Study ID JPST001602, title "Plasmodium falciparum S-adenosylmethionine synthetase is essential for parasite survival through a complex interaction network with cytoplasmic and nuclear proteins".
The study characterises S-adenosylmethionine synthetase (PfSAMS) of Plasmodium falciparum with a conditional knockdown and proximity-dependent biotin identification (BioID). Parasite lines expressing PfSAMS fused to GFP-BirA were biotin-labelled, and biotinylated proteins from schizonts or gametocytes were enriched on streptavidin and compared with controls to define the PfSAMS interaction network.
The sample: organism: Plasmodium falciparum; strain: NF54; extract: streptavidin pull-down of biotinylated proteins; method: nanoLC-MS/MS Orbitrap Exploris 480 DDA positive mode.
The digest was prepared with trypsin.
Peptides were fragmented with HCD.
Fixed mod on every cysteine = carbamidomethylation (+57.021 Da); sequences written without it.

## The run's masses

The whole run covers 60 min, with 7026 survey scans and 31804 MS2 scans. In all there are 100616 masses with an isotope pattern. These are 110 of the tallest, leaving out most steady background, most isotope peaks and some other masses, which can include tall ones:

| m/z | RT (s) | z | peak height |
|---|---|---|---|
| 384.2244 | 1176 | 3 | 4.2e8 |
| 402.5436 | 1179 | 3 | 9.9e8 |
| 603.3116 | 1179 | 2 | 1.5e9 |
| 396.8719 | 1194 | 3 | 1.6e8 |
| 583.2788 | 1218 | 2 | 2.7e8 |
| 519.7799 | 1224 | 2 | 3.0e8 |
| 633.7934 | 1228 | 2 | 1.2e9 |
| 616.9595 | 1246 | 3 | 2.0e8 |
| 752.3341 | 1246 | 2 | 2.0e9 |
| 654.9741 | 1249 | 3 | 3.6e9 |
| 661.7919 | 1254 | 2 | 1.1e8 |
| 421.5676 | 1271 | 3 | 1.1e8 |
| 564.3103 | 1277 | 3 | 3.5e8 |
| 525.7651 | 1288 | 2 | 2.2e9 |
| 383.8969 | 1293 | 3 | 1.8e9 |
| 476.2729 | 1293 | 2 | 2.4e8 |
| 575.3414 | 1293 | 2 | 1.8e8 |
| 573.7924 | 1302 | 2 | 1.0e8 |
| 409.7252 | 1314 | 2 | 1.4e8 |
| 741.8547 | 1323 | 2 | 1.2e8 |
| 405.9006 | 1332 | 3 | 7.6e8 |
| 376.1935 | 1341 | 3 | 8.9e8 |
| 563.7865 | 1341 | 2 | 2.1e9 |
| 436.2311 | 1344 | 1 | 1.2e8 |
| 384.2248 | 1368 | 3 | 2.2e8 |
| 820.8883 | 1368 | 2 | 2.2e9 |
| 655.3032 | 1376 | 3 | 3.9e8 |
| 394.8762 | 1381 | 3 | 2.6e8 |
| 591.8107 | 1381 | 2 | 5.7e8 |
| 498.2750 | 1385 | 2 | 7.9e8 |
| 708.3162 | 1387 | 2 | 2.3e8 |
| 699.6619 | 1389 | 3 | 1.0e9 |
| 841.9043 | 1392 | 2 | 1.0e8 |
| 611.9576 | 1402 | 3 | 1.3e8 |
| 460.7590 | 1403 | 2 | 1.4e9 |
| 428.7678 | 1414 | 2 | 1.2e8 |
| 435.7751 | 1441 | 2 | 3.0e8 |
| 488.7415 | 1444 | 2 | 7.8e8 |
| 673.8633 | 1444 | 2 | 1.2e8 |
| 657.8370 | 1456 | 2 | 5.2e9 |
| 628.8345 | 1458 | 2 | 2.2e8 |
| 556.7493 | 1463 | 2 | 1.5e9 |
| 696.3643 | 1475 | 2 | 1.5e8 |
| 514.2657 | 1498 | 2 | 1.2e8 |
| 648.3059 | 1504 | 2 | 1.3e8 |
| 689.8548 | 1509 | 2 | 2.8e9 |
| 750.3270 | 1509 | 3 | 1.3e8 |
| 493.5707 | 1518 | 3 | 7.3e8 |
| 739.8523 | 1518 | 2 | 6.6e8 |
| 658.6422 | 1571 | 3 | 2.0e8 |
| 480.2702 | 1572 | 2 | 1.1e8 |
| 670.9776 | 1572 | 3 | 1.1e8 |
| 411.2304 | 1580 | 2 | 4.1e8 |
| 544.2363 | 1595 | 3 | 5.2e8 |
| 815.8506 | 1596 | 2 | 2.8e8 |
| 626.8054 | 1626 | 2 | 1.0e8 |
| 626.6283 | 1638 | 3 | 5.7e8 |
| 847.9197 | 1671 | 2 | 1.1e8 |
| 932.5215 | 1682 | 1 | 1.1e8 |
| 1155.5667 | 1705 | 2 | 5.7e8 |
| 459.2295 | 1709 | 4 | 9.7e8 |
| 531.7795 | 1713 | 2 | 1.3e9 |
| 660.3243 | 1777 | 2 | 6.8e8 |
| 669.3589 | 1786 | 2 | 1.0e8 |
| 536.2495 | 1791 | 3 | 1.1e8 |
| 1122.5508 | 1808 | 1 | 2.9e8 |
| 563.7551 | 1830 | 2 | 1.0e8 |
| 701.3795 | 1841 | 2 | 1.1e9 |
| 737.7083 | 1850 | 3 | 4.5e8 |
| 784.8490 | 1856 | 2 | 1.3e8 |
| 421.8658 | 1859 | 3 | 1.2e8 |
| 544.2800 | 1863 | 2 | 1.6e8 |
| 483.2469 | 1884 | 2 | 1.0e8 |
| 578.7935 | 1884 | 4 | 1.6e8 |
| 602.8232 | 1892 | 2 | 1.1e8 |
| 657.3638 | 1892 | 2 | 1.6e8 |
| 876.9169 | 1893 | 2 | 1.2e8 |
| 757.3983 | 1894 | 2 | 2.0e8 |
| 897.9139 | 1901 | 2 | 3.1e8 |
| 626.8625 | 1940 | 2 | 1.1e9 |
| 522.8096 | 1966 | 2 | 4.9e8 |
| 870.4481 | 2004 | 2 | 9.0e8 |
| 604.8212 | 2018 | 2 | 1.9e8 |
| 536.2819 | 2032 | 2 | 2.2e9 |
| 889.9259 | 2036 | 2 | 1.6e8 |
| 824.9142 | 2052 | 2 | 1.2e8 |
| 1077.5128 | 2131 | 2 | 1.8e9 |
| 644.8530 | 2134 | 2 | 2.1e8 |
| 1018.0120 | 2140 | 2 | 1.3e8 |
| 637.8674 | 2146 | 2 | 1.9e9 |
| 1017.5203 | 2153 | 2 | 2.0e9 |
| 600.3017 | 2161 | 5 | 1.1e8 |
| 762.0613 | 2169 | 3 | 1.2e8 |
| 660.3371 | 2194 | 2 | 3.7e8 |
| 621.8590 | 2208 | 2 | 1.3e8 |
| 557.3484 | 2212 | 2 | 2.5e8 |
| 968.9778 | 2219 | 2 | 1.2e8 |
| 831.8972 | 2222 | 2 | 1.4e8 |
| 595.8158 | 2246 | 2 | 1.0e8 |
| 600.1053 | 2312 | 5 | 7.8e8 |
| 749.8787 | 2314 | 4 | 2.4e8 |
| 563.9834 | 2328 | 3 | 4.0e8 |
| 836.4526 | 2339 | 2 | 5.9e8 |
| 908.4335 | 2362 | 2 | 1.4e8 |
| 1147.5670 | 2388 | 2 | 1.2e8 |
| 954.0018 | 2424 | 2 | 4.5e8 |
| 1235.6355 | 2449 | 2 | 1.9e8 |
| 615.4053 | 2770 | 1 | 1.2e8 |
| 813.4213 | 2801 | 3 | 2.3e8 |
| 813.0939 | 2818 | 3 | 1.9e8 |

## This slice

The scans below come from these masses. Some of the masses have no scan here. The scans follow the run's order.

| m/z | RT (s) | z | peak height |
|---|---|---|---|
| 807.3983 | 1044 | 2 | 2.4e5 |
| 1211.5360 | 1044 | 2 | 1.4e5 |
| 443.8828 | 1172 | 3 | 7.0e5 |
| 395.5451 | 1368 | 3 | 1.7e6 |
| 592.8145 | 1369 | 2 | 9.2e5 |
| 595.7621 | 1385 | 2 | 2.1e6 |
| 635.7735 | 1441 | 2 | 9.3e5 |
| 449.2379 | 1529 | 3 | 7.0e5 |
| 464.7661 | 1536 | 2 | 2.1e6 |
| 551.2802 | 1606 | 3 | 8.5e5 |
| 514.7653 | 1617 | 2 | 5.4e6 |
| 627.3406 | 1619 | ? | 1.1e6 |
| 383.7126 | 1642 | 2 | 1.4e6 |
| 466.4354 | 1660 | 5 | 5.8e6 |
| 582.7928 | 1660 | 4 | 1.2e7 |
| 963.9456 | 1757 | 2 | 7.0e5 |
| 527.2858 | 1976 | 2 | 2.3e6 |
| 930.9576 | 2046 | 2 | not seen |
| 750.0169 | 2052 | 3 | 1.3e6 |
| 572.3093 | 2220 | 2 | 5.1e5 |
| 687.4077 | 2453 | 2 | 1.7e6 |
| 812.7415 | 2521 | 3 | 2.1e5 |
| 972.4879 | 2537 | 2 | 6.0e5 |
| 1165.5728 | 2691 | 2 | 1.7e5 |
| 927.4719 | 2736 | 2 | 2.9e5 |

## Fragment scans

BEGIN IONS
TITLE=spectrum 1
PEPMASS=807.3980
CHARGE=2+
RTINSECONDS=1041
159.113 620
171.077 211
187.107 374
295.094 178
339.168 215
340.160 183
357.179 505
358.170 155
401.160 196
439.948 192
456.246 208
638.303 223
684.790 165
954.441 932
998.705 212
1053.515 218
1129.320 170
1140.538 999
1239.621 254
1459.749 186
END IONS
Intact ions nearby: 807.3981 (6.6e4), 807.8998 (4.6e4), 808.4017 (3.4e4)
What each peak is:
159.113	a2
187.107	b2
357.179	b4-H2O
456.246	b5-H2O
638.303	y6
954.441	y9
1053.515	y10
1140.538	y11
1239.621	y12
Best match: SVSTVSVSQTSTSSEK
ID confidence: 90%
Also possible: none

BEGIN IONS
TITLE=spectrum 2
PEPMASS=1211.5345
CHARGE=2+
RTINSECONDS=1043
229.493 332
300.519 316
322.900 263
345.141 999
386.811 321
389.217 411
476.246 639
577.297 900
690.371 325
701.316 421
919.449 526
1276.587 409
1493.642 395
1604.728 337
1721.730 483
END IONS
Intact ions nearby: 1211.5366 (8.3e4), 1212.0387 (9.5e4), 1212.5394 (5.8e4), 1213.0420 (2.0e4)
What each peak is:
345.141	b3
389.217	y3
476.246	y4
577.297	y5
690.371	y6
701.316	b6
919.449	y8
1276.587	y11
1721.730	y15
Best match: SEQLNETQDTNNENDITSNQK
ID confidence: 90%
Also possible: none

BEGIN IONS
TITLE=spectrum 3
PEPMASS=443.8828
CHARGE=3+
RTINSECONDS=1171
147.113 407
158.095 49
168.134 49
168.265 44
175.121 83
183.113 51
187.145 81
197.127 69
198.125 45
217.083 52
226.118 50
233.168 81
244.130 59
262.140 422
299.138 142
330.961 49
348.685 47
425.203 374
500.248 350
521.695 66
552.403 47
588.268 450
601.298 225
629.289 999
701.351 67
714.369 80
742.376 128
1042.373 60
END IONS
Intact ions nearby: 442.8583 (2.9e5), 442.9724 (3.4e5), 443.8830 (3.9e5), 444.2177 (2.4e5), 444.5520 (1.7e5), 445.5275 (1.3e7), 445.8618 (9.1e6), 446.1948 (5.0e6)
What each peak is:
147.113	y1
244.130	y2-H2O
262.140	y2
425.203	y3
500.248	b4
588.268	y4
601.298	a5
629.289	b5
701.351	y5
742.376	b6
Best match: IRDDEIYYDK
ID confidence: 99%
Also possible: none

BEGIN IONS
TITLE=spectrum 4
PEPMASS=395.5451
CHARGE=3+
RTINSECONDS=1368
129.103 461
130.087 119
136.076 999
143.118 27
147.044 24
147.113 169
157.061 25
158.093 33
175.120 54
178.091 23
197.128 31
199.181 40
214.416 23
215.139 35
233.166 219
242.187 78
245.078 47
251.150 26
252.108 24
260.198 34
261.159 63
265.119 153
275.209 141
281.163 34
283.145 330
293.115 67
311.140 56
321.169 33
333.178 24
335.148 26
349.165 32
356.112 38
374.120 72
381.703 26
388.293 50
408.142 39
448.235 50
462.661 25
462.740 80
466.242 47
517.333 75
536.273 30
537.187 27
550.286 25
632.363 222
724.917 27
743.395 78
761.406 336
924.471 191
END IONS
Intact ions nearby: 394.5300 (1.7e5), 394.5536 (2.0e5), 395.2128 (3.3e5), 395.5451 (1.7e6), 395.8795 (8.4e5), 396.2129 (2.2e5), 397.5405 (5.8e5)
What each peak is:
129.103	y1-H2O
130.087	y1-NH3
136.076	immonium Y
147.113	y1
233.166	a2
242.187	internal-LK
245.078	internal-ED
261.159	b2
265.119	internal-YE-CO
275.209	y2
283.145	internal-FY-CO
293.115	internal-YE
311.140	internal-FY
356.112	internal-EDE-H2O
374.120	internal-EDE
388.293	y3
408.142	internal-YED
462.740	y7 2+
517.333	y4
536.273	y8 2+
537.187	internal-YEDE
632.363	y5
743.395	y6-H2O
761.406	y6
924.471	y7
Best match: IFYEDELKK
ID confidence: 99%
Also possible: none

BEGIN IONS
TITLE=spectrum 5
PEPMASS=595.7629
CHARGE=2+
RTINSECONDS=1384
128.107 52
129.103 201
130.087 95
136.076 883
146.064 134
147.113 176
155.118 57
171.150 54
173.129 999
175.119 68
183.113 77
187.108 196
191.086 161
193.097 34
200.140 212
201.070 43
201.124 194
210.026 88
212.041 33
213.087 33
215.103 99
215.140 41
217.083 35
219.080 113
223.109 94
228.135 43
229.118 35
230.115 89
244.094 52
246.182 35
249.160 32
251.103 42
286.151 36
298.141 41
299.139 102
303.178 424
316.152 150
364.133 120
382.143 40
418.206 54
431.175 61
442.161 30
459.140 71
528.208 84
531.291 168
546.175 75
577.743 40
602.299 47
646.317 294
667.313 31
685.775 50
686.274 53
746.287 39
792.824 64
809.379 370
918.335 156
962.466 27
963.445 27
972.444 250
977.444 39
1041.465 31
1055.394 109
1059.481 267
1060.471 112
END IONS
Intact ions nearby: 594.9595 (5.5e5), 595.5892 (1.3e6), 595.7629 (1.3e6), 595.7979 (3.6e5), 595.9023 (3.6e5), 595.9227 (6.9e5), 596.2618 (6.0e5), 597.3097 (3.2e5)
What each peak is:
136.076	immonium Y
175.119	y1
191.086	a2
201.070	b2-H2O
201.124	internal-DI-CO
219.080	b2
223.109	internal-SY-CO
229.118	internal-DI
244.094	internal-DQ
251.103	internal-SY
286.151	y2-NH3
303.178	y2
364.133	b3-H2O
382.143	b3
418.206	y3
442.161	internal-YYD
531.291	y4
646.317	y5
809.379	y6
972.444	y7
1041.465	y8-H2O
1059.481	y8
Best match: MSYYDIDQR
ID confidence: 99%
Also possible: none

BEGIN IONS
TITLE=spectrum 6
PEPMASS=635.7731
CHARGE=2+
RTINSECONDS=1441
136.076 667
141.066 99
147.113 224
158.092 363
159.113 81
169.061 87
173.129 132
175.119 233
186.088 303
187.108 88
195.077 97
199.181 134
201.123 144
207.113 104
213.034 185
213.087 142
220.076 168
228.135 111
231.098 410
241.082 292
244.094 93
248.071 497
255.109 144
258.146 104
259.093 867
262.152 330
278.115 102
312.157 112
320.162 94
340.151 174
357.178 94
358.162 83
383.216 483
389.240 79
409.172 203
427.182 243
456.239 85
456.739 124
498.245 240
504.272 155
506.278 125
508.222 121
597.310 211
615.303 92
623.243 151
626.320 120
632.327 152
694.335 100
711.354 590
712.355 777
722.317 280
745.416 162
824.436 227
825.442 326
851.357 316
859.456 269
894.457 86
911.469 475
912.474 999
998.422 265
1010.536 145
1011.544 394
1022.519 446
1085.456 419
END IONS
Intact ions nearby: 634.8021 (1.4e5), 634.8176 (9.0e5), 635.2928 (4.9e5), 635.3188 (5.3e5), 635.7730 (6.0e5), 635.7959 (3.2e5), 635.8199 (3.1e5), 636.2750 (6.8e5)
What each peak is:
158.092	a2
169.061	b2-NH3
175.119	y1
186.088	b2
255.109	b3-H2O
262.152	y2
508.222	y4
623.243	y5
722.317	y6
851.357	y7
998.422	y8
1085.456	y9
Best match: NASFEVDMDSR
ID confidence: 99%
Also possible: none
Probably co-isolated: SCYNIQDLEK, charge 2, m/z 635.29; its peaks: y1 147.113, b2 248.071, y3 389.240, y5 632.327, y7 859.456, y8 1022.519

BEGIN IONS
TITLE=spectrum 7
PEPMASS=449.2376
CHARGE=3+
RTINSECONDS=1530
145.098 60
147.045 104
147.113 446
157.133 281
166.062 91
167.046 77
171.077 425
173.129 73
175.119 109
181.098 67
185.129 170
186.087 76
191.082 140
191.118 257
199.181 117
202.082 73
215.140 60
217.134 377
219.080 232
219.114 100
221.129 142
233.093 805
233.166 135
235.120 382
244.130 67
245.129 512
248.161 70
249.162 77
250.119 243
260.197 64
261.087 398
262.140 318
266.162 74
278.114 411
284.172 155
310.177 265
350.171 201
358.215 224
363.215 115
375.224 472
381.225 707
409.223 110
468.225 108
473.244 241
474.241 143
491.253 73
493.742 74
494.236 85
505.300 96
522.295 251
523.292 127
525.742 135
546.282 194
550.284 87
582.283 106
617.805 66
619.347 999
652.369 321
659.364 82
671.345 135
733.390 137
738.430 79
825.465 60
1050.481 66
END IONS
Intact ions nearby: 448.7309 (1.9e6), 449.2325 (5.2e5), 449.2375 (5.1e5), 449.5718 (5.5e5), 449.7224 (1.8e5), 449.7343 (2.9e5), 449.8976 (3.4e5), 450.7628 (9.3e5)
What each peak is:
147.113	y1
191.118	y3 2+
219.114	b2
266.162	y2-H2O
284.172	y2
363.215	y3-H2O
381.225	y3
738.430	y6
825.465	y7
Best match: FANSTSMLIPHK
ID confidence: 90%
Also possible: none

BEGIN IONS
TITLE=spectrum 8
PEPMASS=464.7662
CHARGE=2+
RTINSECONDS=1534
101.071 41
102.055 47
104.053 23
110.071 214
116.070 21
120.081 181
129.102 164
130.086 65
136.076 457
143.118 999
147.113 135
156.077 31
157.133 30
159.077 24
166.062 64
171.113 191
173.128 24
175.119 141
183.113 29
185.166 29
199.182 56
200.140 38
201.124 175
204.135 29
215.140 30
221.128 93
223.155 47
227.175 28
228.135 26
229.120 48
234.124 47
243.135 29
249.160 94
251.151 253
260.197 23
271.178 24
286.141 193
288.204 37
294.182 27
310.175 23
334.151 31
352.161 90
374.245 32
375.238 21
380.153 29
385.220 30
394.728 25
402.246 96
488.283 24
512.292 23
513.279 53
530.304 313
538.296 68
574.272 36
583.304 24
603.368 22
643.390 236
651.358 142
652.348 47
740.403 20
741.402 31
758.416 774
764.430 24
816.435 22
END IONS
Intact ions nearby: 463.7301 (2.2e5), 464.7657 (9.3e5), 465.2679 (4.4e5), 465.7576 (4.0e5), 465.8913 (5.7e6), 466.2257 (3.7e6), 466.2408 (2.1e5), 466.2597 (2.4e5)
What each peak is:
101.071	immonium Q
143.118	a2
171.113	b2
175.119	y1
200.140	internal-NL-CO
201.124	internal-ID-CO
228.135	internal-NL
229.120	internal-ID
271.178	y2-NH3
286.141	b3
288.204	y2
385.220	y3-NH3
402.246	y3
512.292	y4-H2O
513.279	y4-NH3
530.304	y4
643.390	y5
740.403	y6-H2O
758.416	y6
Best match: GIDIQNLR
ID confidence: 99%
Also possible: none

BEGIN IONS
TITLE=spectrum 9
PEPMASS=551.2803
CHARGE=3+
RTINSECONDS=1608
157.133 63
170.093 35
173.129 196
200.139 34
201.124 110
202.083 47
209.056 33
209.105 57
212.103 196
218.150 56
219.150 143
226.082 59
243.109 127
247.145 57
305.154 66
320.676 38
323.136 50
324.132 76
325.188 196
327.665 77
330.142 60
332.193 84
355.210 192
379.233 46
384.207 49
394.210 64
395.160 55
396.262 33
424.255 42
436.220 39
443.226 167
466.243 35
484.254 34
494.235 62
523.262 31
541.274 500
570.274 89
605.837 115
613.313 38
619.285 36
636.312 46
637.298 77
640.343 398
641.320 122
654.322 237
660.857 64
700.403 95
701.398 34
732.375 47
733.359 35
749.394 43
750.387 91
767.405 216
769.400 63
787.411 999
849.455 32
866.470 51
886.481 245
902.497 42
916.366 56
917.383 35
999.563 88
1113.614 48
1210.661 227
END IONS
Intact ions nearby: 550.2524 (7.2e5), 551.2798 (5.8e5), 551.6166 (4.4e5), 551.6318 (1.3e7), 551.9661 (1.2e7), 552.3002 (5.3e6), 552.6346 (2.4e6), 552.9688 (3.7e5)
What each peak is: nothing assigned
Best match: unknown
Seems to contain ions of: LSNQPNLVFVGEHAK, charge 3, m/z 551.63; its peaks: b2 201.124, y2 218.150, y3 355.210, b4 443.226, y4 484.254, y5 541.274, y6 640.343, b6 654.322, b7 767.405, y7 787.411, b8 866.470, y8 886.481, y9 999.563, y11 1210.661

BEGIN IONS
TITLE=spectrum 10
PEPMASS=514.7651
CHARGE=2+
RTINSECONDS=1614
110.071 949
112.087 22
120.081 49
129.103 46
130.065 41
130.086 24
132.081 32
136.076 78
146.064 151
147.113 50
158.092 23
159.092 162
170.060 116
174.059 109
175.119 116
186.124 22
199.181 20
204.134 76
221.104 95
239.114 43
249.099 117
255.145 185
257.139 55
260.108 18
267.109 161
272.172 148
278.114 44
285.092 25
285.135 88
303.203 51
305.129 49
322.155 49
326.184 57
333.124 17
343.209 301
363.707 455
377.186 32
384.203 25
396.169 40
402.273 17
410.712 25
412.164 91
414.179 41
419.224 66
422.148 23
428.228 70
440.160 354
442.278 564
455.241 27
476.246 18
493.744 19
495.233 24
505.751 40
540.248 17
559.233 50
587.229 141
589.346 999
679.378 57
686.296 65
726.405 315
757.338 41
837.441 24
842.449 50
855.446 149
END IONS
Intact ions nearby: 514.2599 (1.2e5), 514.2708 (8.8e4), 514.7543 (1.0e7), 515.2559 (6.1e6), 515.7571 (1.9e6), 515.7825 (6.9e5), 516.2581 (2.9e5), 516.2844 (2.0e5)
What each peak is:
129.103	y1-H2O
130.086	y1-NH3
136.076	immonium Y
147.113	y1
159.092	immonium W
186.124	y2-H2O
204.134	y2
303.203	y3
322.155	a2
402.273	y4
679.378	y6
842.449	y7
Best match: WYYNVVGK
ID confidence: 90%
Also possible: none

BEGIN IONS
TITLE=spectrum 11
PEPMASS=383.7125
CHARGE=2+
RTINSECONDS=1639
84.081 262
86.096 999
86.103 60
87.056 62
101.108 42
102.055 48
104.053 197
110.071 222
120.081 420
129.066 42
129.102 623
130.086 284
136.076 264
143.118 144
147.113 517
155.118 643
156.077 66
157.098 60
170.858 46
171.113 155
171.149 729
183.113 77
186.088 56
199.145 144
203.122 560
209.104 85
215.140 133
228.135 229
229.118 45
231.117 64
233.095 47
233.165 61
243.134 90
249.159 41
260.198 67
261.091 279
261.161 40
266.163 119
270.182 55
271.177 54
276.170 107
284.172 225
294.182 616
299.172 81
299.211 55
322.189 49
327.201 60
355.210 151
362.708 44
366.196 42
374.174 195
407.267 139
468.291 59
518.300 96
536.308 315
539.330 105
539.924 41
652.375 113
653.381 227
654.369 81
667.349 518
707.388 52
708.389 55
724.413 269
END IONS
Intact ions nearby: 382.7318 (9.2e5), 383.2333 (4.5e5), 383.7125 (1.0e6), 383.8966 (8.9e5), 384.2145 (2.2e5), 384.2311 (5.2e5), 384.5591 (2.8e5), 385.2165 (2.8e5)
What each peak is: nothing assigned
Best match: no reliable match
Seems to contain ions of: VVAGVANALAHK, charge 3, m/z 383.90; its peaks: y1 147.113, b2 199.145, b3 270.182, y2 284.172, b4 327.201, y3 355.210, y4 468.291, y5 539.330, y7 724.413

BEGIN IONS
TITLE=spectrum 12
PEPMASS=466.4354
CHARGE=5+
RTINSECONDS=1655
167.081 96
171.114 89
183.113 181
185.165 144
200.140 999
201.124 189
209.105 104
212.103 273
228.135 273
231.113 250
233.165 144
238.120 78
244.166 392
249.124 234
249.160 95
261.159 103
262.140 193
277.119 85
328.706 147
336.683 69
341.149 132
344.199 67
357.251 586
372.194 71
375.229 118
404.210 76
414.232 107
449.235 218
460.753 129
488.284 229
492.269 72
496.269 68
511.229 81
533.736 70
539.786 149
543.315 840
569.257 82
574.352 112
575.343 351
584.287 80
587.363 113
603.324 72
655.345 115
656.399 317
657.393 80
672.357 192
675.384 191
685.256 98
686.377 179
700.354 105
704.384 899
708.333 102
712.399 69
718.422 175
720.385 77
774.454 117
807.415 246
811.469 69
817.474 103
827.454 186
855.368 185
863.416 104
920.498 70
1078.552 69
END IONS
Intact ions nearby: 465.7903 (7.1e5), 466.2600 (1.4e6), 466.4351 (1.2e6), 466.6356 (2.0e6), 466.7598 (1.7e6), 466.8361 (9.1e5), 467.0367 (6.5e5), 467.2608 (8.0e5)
What each peak is:
171.114	b2
404.210	y7 2+
460.753	y8 2+
492.269	y4
496.269	y9 2+
533.736	b10 2+
539.786	y10 2+
569.257	b11 2+
708.333	b7
720.385	y6
807.415	y7
855.368	b8
920.498	y8
Best match: AVAHVDDM(ox)PNALSALSDLHAHK
ID confidence: 90%
Also possible: none

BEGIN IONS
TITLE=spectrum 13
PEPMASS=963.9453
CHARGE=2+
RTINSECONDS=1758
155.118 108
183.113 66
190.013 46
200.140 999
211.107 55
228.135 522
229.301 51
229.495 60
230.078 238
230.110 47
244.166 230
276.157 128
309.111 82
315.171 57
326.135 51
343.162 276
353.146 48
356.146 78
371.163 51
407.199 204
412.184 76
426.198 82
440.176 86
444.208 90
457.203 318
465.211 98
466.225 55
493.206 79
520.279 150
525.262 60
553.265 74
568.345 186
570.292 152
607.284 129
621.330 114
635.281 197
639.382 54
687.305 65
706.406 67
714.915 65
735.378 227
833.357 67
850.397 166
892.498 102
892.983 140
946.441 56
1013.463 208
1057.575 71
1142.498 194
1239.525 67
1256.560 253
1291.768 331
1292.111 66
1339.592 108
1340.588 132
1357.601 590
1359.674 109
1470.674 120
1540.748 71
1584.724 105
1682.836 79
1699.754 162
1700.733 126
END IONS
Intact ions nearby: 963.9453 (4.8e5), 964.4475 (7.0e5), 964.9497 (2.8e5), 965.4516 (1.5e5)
What each peak is:
200.140	a2
211.107	b2-NH3
228.135	b2
230.078	internal-DN
276.157	y2
315.171	a3
326.135	b3-NH3
343.162	b3
407.199	y3
440.176	b4-NH3
444.208	internal-DNIT
457.203	b4
520.279	y4
553.265	b5-NH3
570.292	b5
621.330	y5
735.378	y6
833.357	y7-NH3
850.397	y7
1013.463	y8
1142.498	y9
1239.525	y10-NH3
1256.560	y10
1339.592	y11-H2O
1340.588	y11-NH3
1357.601	y11
1470.674	y12
1584.724	y13
1699.754	y14
Best match: NIDNITNEYDNTLMEK
ID confidence: 99%
Also possible: none
Probably co-isolated: AAPEEHPVLLTEAPLNPK, charge 2, m/z 963.52; its peaks: y2 244.166, y5 568.345, b6 635.281, y6 639.382, b10 1057.575, y12 1291.768

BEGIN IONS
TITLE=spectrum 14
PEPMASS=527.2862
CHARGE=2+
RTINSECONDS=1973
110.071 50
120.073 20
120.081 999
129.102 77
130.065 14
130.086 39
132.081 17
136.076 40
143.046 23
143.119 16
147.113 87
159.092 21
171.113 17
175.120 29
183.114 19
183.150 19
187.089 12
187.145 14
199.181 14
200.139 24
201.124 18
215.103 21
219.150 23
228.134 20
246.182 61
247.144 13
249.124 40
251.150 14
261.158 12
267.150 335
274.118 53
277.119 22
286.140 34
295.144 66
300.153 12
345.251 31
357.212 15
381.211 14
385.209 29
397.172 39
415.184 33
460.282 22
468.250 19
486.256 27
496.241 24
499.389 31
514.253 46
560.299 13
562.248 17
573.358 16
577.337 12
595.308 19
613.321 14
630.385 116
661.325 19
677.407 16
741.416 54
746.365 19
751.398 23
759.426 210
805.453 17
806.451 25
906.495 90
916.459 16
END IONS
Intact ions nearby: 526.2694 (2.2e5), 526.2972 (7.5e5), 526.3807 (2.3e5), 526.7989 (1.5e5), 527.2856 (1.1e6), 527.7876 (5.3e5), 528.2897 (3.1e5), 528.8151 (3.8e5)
What each peak is:
120.081	immonium F
129.102	y1-H2O
130.086	y1-NH3
143.119	internal-GL-CO
147.113	y1
171.113	internal-GL
215.103	internal-DV
246.182	y2
249.124	internal-FE-CO
267.150	a2
277.119	internal-FE
286.140	internal-GLD
295.144	b2
345.251	y3
385.209	internal-GLDV
415.184	internal-EGLD
460.282	y4
573.358	y5
630.385	y6
741.416	y7-H2O
759.426	y7
906.495	y8
Best match: FFEGLDVVK
ID confidence: 99%
Also possible: none

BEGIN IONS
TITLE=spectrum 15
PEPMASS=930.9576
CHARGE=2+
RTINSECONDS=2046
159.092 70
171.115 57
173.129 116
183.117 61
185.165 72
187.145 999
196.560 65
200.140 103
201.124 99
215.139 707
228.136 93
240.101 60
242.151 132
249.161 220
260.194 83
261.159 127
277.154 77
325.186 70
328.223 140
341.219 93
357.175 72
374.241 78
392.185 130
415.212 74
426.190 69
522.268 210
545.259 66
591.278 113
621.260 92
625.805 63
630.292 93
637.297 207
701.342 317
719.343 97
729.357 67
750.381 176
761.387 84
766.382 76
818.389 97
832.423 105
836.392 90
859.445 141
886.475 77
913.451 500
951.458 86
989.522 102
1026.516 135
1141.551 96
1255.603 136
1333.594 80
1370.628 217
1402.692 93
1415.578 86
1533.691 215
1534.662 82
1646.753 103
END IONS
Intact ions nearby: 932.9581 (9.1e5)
What each peak is:
187.145	a2
215.139	b2
249.161	internal-LY-CO
261.159	y2
277.154	internal-LY
328.223	b3
392.185	internal-LYD
522.268	y4
637.297	y5
750.381	y6
913.451	y7
1026.516	y8
1141.551	y9
1255.603	y10
1370.628	y11
1533.691	y12
1646.753	y13
Best match: TILYDNDIYLDNFNK
ID confidence: 99%
Also possible: none

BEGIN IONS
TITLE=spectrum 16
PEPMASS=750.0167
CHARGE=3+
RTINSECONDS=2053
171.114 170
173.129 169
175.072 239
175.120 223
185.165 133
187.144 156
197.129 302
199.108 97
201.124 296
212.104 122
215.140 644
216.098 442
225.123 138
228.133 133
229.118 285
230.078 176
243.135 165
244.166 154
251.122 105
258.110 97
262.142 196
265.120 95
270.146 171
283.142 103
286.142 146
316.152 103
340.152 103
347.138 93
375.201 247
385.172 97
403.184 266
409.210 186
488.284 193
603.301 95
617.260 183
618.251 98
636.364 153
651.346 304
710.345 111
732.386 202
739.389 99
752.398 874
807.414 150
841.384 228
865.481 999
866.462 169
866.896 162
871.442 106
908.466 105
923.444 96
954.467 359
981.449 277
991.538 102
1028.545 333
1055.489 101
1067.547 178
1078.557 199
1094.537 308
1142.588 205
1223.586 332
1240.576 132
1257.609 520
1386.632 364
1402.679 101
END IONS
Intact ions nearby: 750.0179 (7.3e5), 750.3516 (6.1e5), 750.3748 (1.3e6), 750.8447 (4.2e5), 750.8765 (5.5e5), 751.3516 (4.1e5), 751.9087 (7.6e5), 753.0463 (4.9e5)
What each peak is:
175.072	b2
262.142	y2
270.146	b3-H2O
316.152	internal-SLD
347.138	internal-TNM
385.172	b4-H2O
403.184	b4
409.210	y3
636.364	y5
866.896	y14 2+
923.444	y15 2+
981.449	y8
1094.537	y9
1223.586	y10
1386.632	y11
Best match: SSLDITNMYELDDDKVFDK
ID confidence: 99%
Also possible: none
Probably co-isolated: EIDNYLTYIAER, charge 2, m/z 750.38; its peaks: y1 175.120, b2 243.135, y3 375.201, y4 488.284, y5 651.346, y6 752.398, y7 865.481, y8 1028.545, y9 1142.588, y10 1257.609

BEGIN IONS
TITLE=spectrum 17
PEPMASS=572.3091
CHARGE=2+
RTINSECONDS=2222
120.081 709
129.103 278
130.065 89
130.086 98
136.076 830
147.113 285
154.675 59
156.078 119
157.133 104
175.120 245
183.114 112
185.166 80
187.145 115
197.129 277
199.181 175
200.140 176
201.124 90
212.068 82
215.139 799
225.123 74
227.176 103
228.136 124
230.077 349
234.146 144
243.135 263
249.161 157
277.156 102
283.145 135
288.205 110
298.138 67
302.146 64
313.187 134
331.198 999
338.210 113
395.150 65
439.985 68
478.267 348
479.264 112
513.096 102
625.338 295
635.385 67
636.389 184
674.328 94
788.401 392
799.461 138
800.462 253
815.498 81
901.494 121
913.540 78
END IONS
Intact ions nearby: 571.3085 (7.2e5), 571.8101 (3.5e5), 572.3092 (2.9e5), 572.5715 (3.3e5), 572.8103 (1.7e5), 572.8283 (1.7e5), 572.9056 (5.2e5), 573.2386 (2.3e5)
What each peak is:
120.081	immonium F
129.103	y1-H2O
130.086	y1-NH3
136.076	immonium Y
147.113	y1
199.181	internal-LL-CO
215.139	a2
225.123	b2-H2O
227.176	internal-LL
234.146	y2
243.135	b2
249.161	internal-LY-CO
277.156	internal-LY
313.187	y3-H2O
331.198	y3
338.210	b3-H2O
478.267	y4
625.338	y5
788.401	y6
901.494	y7
Best match: ELLYFFPSK
ID confidence: 99%
Also possible: none

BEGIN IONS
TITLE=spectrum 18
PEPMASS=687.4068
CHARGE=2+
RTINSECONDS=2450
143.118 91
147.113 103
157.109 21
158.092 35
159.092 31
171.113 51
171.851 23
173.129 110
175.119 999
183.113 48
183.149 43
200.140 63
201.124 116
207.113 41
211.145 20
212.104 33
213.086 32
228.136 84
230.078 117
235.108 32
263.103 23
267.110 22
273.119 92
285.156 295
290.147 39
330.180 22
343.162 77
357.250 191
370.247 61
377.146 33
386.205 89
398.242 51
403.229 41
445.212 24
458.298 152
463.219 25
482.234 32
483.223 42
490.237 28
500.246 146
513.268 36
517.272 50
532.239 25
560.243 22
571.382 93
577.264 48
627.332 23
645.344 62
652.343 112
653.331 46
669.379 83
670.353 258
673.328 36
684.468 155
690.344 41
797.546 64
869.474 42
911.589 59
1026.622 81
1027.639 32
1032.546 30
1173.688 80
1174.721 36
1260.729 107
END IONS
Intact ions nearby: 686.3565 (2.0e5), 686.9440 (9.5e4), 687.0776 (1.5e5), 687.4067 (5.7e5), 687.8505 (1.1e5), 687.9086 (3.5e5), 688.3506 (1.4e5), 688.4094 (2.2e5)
What each peak is:
147.113	y1
173.129	a2
183.113	b2-H2O
201.124	b2
330.180	b3-H2O
343.162	internal-DNL
357.250	y3
377.146	internal-FDN
445.212	b4-H2O
458.298	y4
463.219	b4
571.382	y5
577.264	b5
684.468	y6
690.344	b6
797.546	y7
911.589	y8
1026.622	y9
1173.688	y10
1260.729	y11
Best match: ISFDNLIITPIK
ID confidence: 99%
Also possible: none

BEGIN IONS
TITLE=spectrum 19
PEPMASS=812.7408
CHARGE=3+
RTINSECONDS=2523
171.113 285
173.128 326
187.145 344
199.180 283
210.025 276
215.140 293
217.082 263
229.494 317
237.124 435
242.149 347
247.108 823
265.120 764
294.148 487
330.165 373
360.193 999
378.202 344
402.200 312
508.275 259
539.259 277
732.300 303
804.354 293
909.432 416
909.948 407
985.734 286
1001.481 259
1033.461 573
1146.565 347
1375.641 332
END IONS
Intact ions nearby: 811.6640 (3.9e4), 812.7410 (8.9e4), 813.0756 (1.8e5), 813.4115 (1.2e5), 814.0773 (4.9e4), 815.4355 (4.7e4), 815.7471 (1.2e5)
What each peak is:
187.145	internal-TI-CO
215.140	internal-TI
217.082	internal-SE
237.124	a2
242.149	internal-LQ
247.108	b2-H2O
265.120	b2
294.148	y2
330.165	internal-SEL
360.193	b3-H2O
378.202	b3
402.200	y4-CH4SO
539.259	y5-CH4SO
732.300	y6
909.432	y16 2+
1033.461	y9
1146.565	y10
1375.641	y12
Best match: YTILQSELLNDLSTIEHGDM(ox)K
ID confidence: 90%
Also possible: none

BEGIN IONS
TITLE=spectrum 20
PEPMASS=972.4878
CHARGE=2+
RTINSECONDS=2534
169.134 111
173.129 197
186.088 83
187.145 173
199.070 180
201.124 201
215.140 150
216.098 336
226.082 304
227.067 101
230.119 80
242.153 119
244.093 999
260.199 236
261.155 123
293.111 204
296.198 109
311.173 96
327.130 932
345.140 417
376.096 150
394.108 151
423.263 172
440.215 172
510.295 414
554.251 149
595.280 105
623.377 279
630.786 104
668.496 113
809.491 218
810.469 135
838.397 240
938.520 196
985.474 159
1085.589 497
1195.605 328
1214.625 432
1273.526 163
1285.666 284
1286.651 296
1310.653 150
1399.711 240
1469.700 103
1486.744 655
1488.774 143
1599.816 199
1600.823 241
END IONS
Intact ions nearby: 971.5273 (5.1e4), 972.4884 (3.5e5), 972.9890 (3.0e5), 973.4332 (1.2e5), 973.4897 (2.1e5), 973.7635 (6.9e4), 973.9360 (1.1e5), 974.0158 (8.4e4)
What each peak is:
173.129	internal-LS-CO
186.088	internal-NA
187.145	internal-TL-CO
201.124	internal-LS
215.140	internal-TL
216.098	a2
226.082	b2-H2O
227.067	b2-NH3
244.093	b2
260.199	y2
327.130	b3-H2O
345.140	b3
423.263	y3
440.215	b4-H2O
510.295	y4
623.377	y5
938.520	y8
1085.589	y9
1214.625	y10
1285.666	y11
1399.711	y12
1469.700	y13-NH3
1486.744	y13
1599.816	y14
1600.823	y14 isotope
Best match: NETLSNAEFESVLSYLK
ID confidence: 99%
Also possible: none

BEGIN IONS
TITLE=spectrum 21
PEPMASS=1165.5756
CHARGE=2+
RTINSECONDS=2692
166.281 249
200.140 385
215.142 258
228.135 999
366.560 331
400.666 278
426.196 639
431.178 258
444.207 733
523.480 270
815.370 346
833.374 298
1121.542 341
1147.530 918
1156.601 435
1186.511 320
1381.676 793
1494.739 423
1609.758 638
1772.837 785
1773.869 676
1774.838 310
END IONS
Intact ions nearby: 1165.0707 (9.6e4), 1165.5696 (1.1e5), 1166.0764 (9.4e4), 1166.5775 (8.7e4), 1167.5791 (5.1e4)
What each peak is:
200.140	a2
228.135	b2
426.196	b4-H2O
444.207	b4
1381.676	y11
1494.739	y12
1609.758	y13
1772.837	y14
Best match: NLDTLYDIYNNMDEIELLK selected as M+1
ID confidence: 90%
Also possible: none

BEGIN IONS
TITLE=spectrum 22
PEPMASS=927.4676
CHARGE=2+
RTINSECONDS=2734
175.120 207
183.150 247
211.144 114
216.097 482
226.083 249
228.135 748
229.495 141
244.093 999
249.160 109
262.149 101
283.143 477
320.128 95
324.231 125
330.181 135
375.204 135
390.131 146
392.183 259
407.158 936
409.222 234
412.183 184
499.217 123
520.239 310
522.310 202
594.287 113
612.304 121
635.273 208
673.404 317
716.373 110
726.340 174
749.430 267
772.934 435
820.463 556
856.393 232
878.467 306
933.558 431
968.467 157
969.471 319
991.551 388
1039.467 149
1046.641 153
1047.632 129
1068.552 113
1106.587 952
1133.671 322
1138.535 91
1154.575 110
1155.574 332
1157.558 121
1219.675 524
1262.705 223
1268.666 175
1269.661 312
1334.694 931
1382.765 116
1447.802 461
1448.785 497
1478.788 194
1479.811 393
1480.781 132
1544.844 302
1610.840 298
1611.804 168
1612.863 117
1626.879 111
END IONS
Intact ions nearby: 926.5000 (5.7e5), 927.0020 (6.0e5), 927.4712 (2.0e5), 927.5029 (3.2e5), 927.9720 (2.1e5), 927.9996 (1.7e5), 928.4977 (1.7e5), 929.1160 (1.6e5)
What each peak is:
175.120	y1
216.097	a2
226.083	b2-H2O
244.093	b2
262.149	y2
390.131	b3-NH3
392.183	internal-YLD
407.158	b3
409.222	y3
520.239	b4
522.310	y4
635.273	b5
749.430	y6
878.467	y7
991.551	y8
1106.587	y9
1219.675	y10
1334.694	y11
1447.802	y12
1610.840	y13
Best match: NEYLDIDLENLIFSR
ID confidence: 99%
Also possible: none
Probably co-isolated: LNFPIISVLEGGYNTSK, charge 2, m/z 926.50; its peaks: b2 228.135, b3 375.204, y5 612.304, y7 726.340, y9 968.467, y11 1154.575

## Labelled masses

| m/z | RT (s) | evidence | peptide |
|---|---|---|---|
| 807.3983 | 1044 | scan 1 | SVSTVSVSQTSTSSEK |
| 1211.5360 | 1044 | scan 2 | SEQLNETQDTNNENDITSNQK |
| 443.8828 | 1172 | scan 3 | IRDDEIYYDK |
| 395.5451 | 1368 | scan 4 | IFYEDELKK |
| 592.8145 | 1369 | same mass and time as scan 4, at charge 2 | IFYEDELKK |
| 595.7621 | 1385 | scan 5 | MSYYDIDQR |
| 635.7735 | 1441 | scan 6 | NASFEVDMDSR |
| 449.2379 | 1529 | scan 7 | FANSTSMLIPHK |
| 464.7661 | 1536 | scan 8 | GIDIQNLR |
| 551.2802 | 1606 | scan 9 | unknown |
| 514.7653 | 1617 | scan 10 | WYYNVVGK |
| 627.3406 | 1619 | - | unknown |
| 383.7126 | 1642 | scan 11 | unknown |
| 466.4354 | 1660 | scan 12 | AVAHVDDM(ox)PNALSALSDLHAHK |
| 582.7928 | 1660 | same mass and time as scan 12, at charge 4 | AVAHVDDM(ox)PNALSALSDLHAHK |
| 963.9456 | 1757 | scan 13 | NIDNITNEYDNTLMEK |
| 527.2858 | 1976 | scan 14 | FFEGLDVVK |
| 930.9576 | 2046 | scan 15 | TILYDNDIYLDNFNK |
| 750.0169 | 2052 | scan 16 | SSLDITNMYELDDDKVFDK |
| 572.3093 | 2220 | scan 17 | ELLYFFPSK |
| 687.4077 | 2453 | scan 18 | ISFDNLIITPIK |
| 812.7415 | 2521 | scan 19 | YTILQSELLNDLSTIEHGDM(ox)K |
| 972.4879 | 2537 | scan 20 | NETLSNAEFESVLSYLK |
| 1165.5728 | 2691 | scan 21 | NLDTLYDIYNNMDEIELLK selected as M+1 |
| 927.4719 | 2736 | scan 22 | NEYLDIDLENLIFSR |